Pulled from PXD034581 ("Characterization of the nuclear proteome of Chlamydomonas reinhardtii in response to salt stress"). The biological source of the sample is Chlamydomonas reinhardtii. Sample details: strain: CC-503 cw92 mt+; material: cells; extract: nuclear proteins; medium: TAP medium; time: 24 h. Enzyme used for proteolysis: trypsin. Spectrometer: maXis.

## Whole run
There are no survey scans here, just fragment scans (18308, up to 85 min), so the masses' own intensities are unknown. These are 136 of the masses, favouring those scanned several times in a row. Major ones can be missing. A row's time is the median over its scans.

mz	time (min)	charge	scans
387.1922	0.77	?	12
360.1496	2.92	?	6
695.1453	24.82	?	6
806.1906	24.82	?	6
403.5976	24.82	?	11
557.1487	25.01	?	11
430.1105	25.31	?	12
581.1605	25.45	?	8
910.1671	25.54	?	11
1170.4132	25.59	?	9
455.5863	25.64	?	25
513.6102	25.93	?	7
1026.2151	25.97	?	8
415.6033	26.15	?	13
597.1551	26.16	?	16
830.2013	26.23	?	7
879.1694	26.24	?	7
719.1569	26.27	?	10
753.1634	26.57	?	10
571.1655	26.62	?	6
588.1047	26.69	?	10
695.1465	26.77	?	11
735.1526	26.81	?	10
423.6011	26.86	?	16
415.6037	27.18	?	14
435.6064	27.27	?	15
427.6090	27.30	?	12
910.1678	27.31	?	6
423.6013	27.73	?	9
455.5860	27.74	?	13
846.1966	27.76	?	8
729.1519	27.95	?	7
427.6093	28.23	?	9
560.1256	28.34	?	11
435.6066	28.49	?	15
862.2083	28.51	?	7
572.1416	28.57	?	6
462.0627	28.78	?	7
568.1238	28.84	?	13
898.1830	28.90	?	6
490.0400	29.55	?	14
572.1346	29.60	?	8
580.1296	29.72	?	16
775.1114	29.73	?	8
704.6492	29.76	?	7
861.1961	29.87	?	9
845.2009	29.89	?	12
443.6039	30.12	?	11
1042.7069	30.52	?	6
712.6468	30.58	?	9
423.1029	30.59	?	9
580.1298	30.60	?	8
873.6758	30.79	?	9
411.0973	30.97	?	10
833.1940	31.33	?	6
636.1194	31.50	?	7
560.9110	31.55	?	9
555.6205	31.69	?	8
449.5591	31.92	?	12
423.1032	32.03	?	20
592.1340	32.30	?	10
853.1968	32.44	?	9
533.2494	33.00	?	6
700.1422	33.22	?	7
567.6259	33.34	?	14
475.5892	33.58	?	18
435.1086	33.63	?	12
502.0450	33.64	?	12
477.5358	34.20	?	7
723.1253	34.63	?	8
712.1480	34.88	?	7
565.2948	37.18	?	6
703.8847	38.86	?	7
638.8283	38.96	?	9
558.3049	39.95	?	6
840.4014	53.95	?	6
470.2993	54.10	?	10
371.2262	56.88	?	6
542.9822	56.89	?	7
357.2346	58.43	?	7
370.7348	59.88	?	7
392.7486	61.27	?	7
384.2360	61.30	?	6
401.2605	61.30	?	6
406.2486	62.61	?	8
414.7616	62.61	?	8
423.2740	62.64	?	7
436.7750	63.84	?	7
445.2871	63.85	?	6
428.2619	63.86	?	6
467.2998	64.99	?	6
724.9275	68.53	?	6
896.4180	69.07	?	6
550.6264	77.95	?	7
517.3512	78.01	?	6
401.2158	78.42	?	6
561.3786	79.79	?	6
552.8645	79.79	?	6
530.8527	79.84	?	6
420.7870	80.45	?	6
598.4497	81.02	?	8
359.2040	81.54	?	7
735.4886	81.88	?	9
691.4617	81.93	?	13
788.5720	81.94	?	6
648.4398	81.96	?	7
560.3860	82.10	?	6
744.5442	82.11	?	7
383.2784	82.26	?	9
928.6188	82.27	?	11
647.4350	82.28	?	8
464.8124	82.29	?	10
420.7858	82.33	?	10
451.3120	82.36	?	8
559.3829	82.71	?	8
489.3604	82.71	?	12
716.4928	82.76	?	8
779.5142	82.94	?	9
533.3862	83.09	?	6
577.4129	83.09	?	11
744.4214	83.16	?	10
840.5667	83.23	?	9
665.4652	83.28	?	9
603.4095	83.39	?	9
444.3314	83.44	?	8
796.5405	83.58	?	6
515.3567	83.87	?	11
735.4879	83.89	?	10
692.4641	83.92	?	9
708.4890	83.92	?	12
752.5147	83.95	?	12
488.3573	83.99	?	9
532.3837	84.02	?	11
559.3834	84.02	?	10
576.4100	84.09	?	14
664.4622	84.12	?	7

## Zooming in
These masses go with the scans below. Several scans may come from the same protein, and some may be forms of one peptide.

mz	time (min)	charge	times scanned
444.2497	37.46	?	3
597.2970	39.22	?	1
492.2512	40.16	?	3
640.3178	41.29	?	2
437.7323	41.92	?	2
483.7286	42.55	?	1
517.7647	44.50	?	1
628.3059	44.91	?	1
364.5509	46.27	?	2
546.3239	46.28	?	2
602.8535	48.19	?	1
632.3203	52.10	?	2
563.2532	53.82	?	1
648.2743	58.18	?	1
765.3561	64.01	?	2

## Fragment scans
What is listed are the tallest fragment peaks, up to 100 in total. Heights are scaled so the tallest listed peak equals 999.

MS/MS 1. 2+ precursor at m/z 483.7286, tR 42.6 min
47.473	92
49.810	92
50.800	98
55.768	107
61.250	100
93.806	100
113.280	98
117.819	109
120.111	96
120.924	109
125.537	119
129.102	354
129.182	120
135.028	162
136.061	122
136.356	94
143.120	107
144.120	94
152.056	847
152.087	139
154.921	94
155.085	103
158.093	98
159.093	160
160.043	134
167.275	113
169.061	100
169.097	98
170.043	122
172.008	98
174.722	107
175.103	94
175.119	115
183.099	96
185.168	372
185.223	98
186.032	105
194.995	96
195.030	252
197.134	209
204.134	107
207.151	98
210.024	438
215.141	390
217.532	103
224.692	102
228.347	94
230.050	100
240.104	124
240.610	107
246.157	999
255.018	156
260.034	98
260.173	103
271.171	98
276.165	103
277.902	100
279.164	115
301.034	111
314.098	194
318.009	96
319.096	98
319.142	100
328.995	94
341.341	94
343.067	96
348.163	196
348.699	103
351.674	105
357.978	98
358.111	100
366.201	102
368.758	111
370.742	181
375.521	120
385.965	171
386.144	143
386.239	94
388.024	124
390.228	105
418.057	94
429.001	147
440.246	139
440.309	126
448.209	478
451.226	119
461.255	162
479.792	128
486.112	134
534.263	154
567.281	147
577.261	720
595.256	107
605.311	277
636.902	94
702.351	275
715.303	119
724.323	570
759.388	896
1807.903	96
Interpretation: ELFESDAR - 80%; else none of these - 20%
Peak annotations: 175.119 = y1 | 246.157 = y2 | 448.209 = y4 | 577.261 = y5 | 724.323 = y6 | 158.093 = y1-NH3 | 215.141 = a2

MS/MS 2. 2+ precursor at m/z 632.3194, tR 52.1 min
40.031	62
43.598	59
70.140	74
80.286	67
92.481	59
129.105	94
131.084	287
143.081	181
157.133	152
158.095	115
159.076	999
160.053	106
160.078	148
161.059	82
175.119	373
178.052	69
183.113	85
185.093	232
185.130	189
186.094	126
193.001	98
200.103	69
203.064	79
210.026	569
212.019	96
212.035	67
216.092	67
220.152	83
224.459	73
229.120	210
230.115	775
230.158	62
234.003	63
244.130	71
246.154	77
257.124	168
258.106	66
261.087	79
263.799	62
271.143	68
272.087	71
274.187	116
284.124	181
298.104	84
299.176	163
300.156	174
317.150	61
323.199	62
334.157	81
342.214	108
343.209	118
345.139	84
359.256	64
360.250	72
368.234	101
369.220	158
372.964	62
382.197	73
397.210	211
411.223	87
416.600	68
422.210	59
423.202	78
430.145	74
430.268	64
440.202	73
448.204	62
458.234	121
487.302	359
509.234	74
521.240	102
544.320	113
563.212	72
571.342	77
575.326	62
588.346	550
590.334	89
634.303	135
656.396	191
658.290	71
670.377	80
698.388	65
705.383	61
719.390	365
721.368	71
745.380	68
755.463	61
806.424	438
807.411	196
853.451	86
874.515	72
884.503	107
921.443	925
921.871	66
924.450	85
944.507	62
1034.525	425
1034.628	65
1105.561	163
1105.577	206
Interpretation: SAALDSMTGALAR - 99%
Peak annotations: 175.119 = y1 | 246.154 = y2 | 487.302 = y5 | 588.346 = y6 | 719.390 = y7 | 806.424 = y8 | 921.443 = y9 | 1034.525 = y10 | 1105.561 = y11 | 159.076 = b2 | 230.115 = b3 | 158.095 = y1-NH3 | 342.214 = y3-NH3 | 658.290 = b7-H2O | 300.156 = int(ALD) | 160.078 = b2 M+1

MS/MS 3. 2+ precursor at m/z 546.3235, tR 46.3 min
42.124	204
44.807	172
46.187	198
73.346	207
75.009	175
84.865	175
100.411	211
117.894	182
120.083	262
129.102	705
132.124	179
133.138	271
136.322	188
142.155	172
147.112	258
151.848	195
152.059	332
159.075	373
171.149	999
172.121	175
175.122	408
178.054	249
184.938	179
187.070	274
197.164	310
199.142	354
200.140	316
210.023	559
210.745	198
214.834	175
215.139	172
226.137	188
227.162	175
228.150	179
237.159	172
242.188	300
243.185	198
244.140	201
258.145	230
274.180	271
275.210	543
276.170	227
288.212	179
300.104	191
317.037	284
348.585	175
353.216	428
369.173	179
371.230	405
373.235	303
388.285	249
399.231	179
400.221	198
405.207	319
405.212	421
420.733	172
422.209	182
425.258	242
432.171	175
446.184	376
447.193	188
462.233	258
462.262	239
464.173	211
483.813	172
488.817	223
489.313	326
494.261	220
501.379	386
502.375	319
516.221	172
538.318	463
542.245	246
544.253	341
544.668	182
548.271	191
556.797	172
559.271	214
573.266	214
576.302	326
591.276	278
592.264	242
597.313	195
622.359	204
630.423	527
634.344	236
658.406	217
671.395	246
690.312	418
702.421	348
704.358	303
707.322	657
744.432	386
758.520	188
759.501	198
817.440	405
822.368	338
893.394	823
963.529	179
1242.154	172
Interpretation: DAFKELLKK - 99%
Peak annotations: 147.112 = y1 | 275.210 = y2 | 388.285 = y3 | 501.379 = y4 | 630.423 = y5 | 758.520 = y6 | 488.817 = y8 2+ | 187.070 = b2 | 462.233 = b4 | 591.276 = b5 | 704.358 = b6 | 817.440 = b7 | 129.102 = y1-H2O | 573.266 = b5-H2O | 400.221 = b7-H2O 2+ | 159.075 = a2 | 120.083 = Imm-F

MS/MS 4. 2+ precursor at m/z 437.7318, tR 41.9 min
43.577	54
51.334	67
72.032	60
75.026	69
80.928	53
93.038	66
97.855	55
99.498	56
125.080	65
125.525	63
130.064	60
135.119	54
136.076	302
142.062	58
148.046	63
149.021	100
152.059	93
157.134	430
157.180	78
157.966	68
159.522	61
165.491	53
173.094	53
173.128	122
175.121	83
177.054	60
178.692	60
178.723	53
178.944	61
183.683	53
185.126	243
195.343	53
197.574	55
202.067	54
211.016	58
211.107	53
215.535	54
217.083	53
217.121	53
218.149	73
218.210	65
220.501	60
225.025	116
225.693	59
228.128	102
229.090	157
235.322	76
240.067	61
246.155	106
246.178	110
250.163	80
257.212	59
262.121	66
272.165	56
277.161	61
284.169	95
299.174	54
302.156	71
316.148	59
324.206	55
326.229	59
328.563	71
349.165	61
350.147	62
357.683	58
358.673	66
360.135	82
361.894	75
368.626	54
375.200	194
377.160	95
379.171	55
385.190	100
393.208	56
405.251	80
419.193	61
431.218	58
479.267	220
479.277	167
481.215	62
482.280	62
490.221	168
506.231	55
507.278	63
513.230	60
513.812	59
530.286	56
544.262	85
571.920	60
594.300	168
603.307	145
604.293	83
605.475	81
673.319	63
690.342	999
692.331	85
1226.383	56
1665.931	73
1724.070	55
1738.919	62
Interpretation: ALSLDEAR - 99%
Peak annotations: 175.121 = y1 | 246.155 = y2 | 375.200 = y3 | 490.221 = y4 | 603.307 = y5 | 302.156 = y5 2+ | 690.342 = y6 | 185.126 = b2 | 272.165 = b3 | 673.319 = y6-NH3 | 393.208 = y7-H2O 2+ | 157.134 = a2 | 316.148 = int(SLD)

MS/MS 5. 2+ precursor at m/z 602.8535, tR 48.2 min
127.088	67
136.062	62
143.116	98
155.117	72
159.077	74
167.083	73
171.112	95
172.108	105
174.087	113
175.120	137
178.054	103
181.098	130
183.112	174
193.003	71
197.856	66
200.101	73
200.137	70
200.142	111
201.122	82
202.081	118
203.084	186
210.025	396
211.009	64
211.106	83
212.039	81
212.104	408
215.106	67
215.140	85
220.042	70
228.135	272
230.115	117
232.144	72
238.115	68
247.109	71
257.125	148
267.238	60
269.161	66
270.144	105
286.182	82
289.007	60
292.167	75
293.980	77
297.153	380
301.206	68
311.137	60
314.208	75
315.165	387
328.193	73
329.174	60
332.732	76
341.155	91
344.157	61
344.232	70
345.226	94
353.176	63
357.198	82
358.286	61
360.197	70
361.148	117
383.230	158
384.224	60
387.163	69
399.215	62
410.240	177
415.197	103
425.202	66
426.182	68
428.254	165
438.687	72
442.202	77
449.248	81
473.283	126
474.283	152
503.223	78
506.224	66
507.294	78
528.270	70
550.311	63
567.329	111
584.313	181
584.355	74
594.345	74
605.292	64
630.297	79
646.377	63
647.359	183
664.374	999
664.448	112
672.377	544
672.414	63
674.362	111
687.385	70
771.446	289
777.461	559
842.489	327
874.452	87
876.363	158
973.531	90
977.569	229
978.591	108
Interpretation: LNSLLPTYKR - 99%
Peak annotations: 175.120 = y1 | 567.329 = y4 | 664.374 = y5 | 777.461 = y6 | 977.569 = y8 | 228.135 = b2 | 315.165 = b3 | 428.254 = b4 | 286.182 = y2-NH3 | 449.248 = y3-NH3 | 646.377 = y5-H2O | 647.359 = y5-NH3 | 211.106 = b2-NH3 | 297.153 = b3-H2O | 410.240 = b4-H2O | 507.294 = b9-NH3 2+ | 200.137 = a2 | 594.345 = parent-NH3 2+ | 314.208 = int(SLL)
Likely co-fragmented peptide: ASAMAVAQGAIGR [z=2] - 159.077 = b2 | 230.115 = b3 | 345.226 = y3 | 473.283 = y5 | 672.377 = y7 | 771.446 = y8 | 842.489 = y9 | 973.531 = y10

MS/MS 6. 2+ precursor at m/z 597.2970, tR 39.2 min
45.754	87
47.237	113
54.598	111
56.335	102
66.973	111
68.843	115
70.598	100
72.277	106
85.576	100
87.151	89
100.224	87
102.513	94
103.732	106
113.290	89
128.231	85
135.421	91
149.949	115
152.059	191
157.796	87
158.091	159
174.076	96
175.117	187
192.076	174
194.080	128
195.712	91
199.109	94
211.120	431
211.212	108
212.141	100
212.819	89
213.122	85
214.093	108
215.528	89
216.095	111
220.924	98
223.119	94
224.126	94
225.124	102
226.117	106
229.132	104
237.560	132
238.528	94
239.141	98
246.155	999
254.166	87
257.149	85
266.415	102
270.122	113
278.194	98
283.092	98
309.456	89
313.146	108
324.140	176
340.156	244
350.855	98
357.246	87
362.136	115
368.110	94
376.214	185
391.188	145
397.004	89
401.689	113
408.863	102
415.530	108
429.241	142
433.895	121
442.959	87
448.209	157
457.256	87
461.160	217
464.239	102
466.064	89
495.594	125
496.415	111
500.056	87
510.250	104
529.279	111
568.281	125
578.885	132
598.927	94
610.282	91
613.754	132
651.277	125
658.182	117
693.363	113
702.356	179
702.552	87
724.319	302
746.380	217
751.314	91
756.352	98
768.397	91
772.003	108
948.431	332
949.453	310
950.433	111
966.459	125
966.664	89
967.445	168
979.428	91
Interpretation: ARELFESDAR - 99%
Peak annotations: 175.117 = y1 | 246.155 = y2 | 448.209 = y4 | 724.319 = y6 | 966.459 = y8 | 746.380 = b6 | 948.431 = b8 | 510.250 = b9 2+ | 158.091 = y1-NH3 | 229.132 = y2-NH3 | 211.120 = b2-NH3 | 340.156 = b3-NH3

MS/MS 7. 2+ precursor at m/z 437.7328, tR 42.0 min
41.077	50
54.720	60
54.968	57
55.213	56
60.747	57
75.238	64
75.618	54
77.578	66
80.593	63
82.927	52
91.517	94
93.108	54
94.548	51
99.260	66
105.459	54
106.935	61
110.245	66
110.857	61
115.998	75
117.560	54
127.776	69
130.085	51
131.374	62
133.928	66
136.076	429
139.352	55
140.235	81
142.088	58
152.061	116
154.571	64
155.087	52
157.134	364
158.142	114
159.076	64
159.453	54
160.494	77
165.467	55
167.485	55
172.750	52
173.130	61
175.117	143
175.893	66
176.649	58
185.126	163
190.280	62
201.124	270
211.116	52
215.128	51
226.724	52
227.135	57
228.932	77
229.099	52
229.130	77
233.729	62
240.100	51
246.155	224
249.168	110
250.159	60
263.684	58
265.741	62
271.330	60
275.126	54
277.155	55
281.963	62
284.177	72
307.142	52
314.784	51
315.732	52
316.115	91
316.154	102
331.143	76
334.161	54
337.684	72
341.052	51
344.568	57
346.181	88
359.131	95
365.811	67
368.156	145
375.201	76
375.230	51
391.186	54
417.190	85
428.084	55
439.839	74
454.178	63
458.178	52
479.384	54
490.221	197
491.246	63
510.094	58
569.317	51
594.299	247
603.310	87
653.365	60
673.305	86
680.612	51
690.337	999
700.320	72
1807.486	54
Same precursor as scan 4 and at about the same time. Recurring here: that scan's b2, y1, y2, y3, y4, y5 and y6.
Interpretation: ALSLDEAR - 99%
Peak annotations: 175.117 = y1 | 246.155 = y2 | 375.201 = y3 | 490.221 = y4 | 603.310 = y5 | 690.337 = y6 | 185.126 = b2 | 229.130 = y2-NH3 | 673.305 = y6-NH3 | 157.134 = a2

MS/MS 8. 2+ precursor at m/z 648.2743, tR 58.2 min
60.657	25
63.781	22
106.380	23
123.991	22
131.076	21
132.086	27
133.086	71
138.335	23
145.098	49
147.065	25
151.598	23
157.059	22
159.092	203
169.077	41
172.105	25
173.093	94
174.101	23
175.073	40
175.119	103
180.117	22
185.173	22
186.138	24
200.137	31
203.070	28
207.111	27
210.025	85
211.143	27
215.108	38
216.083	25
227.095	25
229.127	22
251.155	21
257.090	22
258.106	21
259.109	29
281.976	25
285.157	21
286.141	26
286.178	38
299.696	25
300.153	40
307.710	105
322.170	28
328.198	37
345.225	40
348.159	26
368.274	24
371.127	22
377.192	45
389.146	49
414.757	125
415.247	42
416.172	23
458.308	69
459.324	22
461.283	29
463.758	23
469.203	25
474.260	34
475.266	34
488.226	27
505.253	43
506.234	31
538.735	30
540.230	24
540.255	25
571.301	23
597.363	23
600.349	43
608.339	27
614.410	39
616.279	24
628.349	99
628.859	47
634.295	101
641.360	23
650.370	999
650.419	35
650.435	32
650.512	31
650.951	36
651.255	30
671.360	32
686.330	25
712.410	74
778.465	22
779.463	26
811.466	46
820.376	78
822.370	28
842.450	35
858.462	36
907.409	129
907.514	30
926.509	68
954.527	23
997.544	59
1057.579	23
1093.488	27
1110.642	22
Interpretation: SDWSWEQAMR - 99%
Peak annotations: 175.119 = y1 | 377.192 = y3 | 505.253 = y4 | 634.295 = y5 | 820.376 = y6 | 907.409 = y7 | 1093.488 = y8 | 389.146 = b3 | 488.226 = y4-NH3 | 538.735 = y8-NH3 2+ | 175.073 = a2 | 159.092 = Imm-W

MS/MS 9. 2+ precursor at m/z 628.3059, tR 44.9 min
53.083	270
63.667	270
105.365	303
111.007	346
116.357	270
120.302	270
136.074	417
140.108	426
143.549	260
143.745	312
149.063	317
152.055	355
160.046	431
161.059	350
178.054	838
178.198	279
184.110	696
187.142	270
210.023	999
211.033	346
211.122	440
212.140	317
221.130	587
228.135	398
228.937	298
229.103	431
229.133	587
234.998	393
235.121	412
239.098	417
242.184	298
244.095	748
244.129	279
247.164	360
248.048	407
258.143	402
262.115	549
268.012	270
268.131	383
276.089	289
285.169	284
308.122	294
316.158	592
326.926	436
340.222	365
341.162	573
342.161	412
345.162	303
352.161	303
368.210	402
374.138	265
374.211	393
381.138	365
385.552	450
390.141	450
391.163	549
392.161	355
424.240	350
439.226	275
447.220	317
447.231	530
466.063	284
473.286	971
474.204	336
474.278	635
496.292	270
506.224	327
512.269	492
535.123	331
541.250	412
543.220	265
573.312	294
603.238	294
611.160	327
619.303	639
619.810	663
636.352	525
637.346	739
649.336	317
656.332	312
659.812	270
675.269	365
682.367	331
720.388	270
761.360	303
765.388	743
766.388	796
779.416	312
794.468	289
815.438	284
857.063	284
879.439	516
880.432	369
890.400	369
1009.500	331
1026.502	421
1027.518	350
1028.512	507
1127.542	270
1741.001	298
Interpretation: QTFNEYVQAR - 98%
Peak annotations: 374.211 = y3 | 473.286 = y4 | 636.352 = y5 | 765.388 = y6 | 879.439 = y7 | 1026.502 = y8 | 1127.542 = y9 | 229.133 = y2-NH3 | 474.204 = b4-NH3 | 603.238 = b5-NH3 | 619.303 = parent-H2O 2+ | 136.074 = Imm-Y | 619.810 = parent-H2O 2+ M+1

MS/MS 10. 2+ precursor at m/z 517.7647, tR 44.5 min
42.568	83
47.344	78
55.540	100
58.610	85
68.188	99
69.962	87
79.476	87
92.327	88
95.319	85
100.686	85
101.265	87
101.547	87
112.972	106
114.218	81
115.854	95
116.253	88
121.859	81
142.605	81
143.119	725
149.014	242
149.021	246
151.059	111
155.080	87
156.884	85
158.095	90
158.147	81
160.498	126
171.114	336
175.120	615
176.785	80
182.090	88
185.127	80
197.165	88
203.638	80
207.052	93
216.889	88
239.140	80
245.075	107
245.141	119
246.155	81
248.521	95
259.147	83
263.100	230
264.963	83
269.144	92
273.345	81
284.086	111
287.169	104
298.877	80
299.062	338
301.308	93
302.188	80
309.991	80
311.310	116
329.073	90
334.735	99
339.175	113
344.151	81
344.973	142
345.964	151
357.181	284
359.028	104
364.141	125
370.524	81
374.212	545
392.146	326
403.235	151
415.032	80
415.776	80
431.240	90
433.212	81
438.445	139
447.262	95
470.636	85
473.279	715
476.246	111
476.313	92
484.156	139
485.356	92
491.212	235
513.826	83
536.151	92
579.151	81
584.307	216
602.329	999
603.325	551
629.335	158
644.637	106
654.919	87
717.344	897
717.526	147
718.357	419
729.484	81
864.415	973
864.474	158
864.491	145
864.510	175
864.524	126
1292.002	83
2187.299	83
Interpretation: AVFDEVQAR - 99%
Peak annotations: 175.120 = y1 | 246.155 = y2 | 374.212 = y3 | 473.279 = y4 | 602.329 = y5 | 717.344 = y6 | 864.415 = y7 | 171.114 = b2 | 433.212 = b4 | 158.095 = y1-NH3 | 584.307 = y5-H2O | 143.119 = a2 | 392.146 = int(FDE) | 491.212 = int(VFDE)

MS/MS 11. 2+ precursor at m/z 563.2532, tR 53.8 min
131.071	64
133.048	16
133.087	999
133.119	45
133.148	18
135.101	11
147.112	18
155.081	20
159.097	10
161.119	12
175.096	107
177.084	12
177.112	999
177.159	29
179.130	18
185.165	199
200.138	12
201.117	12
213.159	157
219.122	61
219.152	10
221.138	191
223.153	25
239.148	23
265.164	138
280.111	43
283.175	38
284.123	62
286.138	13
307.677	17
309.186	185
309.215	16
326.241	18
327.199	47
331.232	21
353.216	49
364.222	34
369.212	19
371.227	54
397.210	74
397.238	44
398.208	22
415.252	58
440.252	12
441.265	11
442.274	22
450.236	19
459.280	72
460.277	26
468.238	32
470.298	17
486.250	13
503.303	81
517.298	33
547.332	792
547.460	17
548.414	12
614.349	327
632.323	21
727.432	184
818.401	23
Interpretation: C(cam)FWEDAVAK - 90%
Peak annotations: 147.112 = y1 | 632.323 = y6 | 818.401 = y7 | 200.138 = y2-H2O | 371.227 = y4-NH3 | 486.250 = y5-NH3 | 280.111 = a2

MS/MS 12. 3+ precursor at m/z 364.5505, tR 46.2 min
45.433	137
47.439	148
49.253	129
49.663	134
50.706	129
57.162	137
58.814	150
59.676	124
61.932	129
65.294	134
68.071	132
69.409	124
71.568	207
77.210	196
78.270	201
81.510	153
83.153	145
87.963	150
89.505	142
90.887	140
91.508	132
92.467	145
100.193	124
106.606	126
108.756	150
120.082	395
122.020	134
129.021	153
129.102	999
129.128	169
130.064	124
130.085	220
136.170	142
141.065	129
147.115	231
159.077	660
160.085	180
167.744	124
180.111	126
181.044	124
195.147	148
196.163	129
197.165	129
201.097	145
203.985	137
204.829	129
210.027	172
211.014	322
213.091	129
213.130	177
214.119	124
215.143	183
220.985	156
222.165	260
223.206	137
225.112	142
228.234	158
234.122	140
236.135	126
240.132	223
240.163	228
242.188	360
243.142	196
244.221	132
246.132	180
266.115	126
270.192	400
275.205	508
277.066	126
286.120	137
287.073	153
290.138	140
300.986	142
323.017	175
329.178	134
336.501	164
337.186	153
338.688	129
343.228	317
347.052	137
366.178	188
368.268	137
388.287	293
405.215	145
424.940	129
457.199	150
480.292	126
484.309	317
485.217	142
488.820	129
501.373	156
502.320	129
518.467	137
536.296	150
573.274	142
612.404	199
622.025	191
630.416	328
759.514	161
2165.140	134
Same neutral mass as scan 3, in a different charge state and at about the same time. Shared peaks include that scan's y1, y2, y3, y4, y5 and y8 2+.
Interpretation: DAFKELLKK - 99%
Peak annotations: 147.115 = y1 | 275.205 = y2 | 388.287 = y3 | 501.373 = y4 | 630.416 = y5 | 488.820 = y8 2+ | 129.102 = y1-H2O | 130.085 = y1-NH3 | 612.404 = y5-H2O | 480.292 = y8-NH3 2+ | 573.274 = b5-H2O | 159.077 = a2 | 120.082 = Imm-F

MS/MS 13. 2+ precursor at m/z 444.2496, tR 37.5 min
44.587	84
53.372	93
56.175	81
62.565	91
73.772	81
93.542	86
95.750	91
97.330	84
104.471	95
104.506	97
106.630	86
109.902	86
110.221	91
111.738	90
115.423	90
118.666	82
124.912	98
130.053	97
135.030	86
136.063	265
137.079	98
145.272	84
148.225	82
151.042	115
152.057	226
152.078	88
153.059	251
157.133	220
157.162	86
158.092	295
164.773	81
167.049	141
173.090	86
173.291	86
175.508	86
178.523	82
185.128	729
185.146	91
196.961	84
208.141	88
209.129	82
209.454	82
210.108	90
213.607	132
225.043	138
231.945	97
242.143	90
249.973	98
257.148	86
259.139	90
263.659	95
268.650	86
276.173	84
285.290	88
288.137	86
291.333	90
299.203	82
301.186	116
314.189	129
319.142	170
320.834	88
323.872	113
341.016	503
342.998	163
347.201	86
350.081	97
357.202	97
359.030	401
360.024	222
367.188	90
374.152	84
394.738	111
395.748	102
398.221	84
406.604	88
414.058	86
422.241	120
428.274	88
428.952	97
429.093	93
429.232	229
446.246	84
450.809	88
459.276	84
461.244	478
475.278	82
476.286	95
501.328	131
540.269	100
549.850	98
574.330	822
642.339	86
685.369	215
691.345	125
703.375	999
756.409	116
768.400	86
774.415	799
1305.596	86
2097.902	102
Interpretation: LAELNATR - 95%
Peak annotations: 347.201 = y3 | 461.244 = y4 | 574.330 = y5 | 703.375 = y6 | 774.415 = y7 | 185.128 = b2 | 158.092 = y1-NH3 | 259.139 = y2-NH3 | 685.369 = y6-H2O | 756.409 = y7-H2O | 157.133 = a2

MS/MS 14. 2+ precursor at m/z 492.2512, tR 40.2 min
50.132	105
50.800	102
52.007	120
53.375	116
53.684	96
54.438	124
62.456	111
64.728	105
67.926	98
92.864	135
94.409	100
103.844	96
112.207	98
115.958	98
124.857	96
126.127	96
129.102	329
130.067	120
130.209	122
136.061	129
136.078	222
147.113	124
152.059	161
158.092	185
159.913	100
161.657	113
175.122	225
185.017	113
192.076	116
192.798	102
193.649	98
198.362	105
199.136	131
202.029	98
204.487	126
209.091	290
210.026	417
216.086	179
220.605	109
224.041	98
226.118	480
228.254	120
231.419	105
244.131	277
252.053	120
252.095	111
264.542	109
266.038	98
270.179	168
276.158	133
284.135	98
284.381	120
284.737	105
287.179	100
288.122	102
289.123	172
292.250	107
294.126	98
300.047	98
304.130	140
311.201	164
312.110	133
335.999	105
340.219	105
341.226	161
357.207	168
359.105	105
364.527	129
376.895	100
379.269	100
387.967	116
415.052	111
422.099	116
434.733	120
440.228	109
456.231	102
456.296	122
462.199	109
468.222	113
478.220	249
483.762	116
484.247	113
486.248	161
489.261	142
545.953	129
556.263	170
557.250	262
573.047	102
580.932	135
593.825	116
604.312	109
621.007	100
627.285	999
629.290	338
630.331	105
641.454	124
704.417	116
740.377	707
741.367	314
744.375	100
Interpretation: DKLASYMR - 90%
Peak annotations: 175.122 = y1 | 556.263 = y4 | 627.285 = y5 | 740.377 = y6 | 434.733 = y7 2+ | 244.131 = b2 | 357.207 = b3 | 158.092 = y1-NH3 | 226.118 = b2-H2O | 136.078 = Imm-Y

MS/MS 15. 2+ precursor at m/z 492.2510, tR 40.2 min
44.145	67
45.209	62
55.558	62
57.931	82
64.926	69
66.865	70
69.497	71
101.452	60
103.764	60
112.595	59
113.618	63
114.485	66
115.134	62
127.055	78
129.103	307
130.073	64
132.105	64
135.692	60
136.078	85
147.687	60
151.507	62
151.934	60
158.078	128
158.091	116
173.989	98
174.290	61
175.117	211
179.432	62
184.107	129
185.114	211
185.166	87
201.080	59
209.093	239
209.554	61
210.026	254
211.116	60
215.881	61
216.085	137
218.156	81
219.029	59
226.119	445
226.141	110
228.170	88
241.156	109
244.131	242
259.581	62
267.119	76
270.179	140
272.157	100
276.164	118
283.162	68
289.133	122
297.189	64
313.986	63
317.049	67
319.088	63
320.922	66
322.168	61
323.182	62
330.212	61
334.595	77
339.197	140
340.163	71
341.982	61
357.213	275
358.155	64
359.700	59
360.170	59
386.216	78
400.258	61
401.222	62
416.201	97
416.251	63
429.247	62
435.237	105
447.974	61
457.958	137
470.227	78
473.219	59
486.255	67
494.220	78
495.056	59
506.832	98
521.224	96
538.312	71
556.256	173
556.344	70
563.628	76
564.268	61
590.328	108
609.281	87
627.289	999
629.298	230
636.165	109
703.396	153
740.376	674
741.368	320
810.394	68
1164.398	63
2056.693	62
The same precursor as scan 14 and at about the same time. Recurring here: that scan's b2, b3, y1, y4, y5 and y6.
Interpretation: DKLASYMR - 95%
Peak annotations: 175.117 = y1 | 556.256 = y4 | 627.289 = y5 | 740.376 = y6 | 244.131 = b2 | 357.213 = b3 | 158.091 = y1-NH3 | 289.133 = y2-NH3 | 609.281 = y5-H2O | 226.119 = b2-H2O | 339.197 = b3-H2O | 400.258 = int(KLAS) | 136.078 = Imm-Y

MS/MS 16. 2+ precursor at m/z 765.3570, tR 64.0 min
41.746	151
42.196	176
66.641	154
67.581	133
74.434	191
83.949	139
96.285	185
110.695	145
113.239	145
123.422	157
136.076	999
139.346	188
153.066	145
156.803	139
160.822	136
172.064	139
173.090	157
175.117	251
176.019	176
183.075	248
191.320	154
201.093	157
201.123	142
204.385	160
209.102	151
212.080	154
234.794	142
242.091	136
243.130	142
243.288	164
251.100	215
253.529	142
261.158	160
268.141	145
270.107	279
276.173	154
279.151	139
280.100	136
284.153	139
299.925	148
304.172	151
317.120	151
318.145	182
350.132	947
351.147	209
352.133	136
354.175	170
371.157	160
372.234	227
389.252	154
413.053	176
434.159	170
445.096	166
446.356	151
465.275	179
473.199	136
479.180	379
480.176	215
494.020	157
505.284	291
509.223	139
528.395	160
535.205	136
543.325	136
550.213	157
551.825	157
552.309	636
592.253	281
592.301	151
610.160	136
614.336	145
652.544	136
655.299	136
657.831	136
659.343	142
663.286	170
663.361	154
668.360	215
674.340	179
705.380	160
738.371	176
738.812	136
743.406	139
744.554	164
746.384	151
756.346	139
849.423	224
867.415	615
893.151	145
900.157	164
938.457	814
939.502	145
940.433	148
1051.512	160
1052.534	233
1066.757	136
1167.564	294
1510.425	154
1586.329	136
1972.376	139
Interpretation: (ac)-SAYDLAEADYLTR - 99%
Peak annotations: 175.117 = y1 | 389.252 = y3 | 552.309 = y4 | 738.371 = y6 | 867.415 = y7 | 938.457 = y8 | 1051.512 = y9 | 479.180 = b4 | 592.253 = b5 | 663.286 = b6 | 849.423 = y7-H2O | 183.075 = b2-H2O | 173.090 = a2 | 756.346 = parent-H2O 2+ | 350.132 = int(AYD) | 136.076 = Imm-Y

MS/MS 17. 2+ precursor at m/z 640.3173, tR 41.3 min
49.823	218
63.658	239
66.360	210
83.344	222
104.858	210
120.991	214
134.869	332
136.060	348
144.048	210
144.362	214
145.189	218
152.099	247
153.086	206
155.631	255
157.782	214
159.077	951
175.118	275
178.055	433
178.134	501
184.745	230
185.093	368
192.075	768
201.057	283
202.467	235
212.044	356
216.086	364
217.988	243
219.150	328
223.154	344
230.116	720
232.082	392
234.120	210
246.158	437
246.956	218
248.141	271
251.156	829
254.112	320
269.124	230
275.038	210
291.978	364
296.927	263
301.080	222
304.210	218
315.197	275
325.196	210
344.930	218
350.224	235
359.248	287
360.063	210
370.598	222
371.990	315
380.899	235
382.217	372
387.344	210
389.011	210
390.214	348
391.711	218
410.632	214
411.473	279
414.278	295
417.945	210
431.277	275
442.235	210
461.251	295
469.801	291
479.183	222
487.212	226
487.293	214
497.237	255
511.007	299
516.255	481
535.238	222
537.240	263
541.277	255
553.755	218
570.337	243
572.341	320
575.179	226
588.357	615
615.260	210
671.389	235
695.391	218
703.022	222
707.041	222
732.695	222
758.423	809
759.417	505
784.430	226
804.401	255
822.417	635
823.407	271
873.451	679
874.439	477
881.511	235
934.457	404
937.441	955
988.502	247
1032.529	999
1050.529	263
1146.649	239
Against scan 2, the neutral mass is about 16.00 Da heavier. The peaks in common include that scan's b2, b3, y1, y2, y5 and y6. Moved by the same mass: scan 2's y8 to 822.417, y9 to 937.441, y10 to 1050.529.
Interpretation: SAALDSM(ox)TGALAR - 99%
Peak annotations: 175.118 = y1 | 246.158 = y2 | 487.293 = y5 | 588.357 = y6 | 822.417 = y8 | 937.441 = y9 | 1050.529 = y10 | 159.077 = b2 | 230.116 = b3 | 570.337 = y6-H2O | 671.389 = y7-CH4SO | 758.423 = y8-CH4SO | 804.401 = y8-H2O | 873.451 = y9-CH4SO | 1032.529 = y10-H2O

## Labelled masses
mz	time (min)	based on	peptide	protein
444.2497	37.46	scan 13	LAELNATR	SAM domain-containing protein (A0A2K3CW56)
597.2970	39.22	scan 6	ARELFESDAR	Uncharacterized protein (A0A2K3DLB1)
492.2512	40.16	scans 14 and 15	DKLASYMR	Uncharacterized protein (A0A2K3DLB1)
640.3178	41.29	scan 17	SAALDSM(ox)TGALAR	SAM domain-containing protein (A0A2K3CW56)
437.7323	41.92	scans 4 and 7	ALSLDEAR	Uncharacterized protein (A0A2K3DLB1)
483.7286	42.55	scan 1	ELFESDAR (uncertain)	Uncharacterized protein (A0A2K3DLB1), if the peptide is right
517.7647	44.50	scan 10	AVFDEVQAR	Uncharacterized protein (A0A2K3DLB1)
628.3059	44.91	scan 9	QTFNEYVQAR	Uncharacterized protein (A0A2K3DLB1)
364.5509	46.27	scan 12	DAFKELLKK	Uncharacterized protein (A0A2K3DLB1)
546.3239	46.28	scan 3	DAFKELLKK	Uncharacterized protein (A0A2K3DLB1)
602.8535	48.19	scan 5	LNSLLPTYKR	Uncharacterized protein (A0A2K3DLB1)
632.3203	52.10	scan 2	SAALDSMTGALAR	SAM domain-containing protein (A0A2K3CW56)
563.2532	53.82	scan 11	C(cam)FWEDAVAK	Uncharacterized protein (A0A2K3DLB1)
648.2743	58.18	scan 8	SDWSWEQAMR	Uncharacterized protein (A0A2K3DLB1)
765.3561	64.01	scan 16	(ac)-SAYDLAEADYLTR	SAM domain-containing protein (A0A2K3CW56)

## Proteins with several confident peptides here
- Scans 2, 13, 16 and 17: 3 peptides of SAM domain-containing protein (CHLRE_16g687182v5, A0A2K3CW56). These scans cover residues 2-14, 20-27 and 345-357 of its 586 residues.
- Scans 3, 4, 5, 6, 7, 8, 9, 10, 11, 12, 14 and 15: 9 peptides of Uncharacterized protein (CHLRE_07g351000v5, A0A2K3DLB1). These scans cover residues 469-478, 497-506, 544-553, 663-671, 777-795, 812-819 and 846-862 of its 975 residues. Scan 1 may belong here too.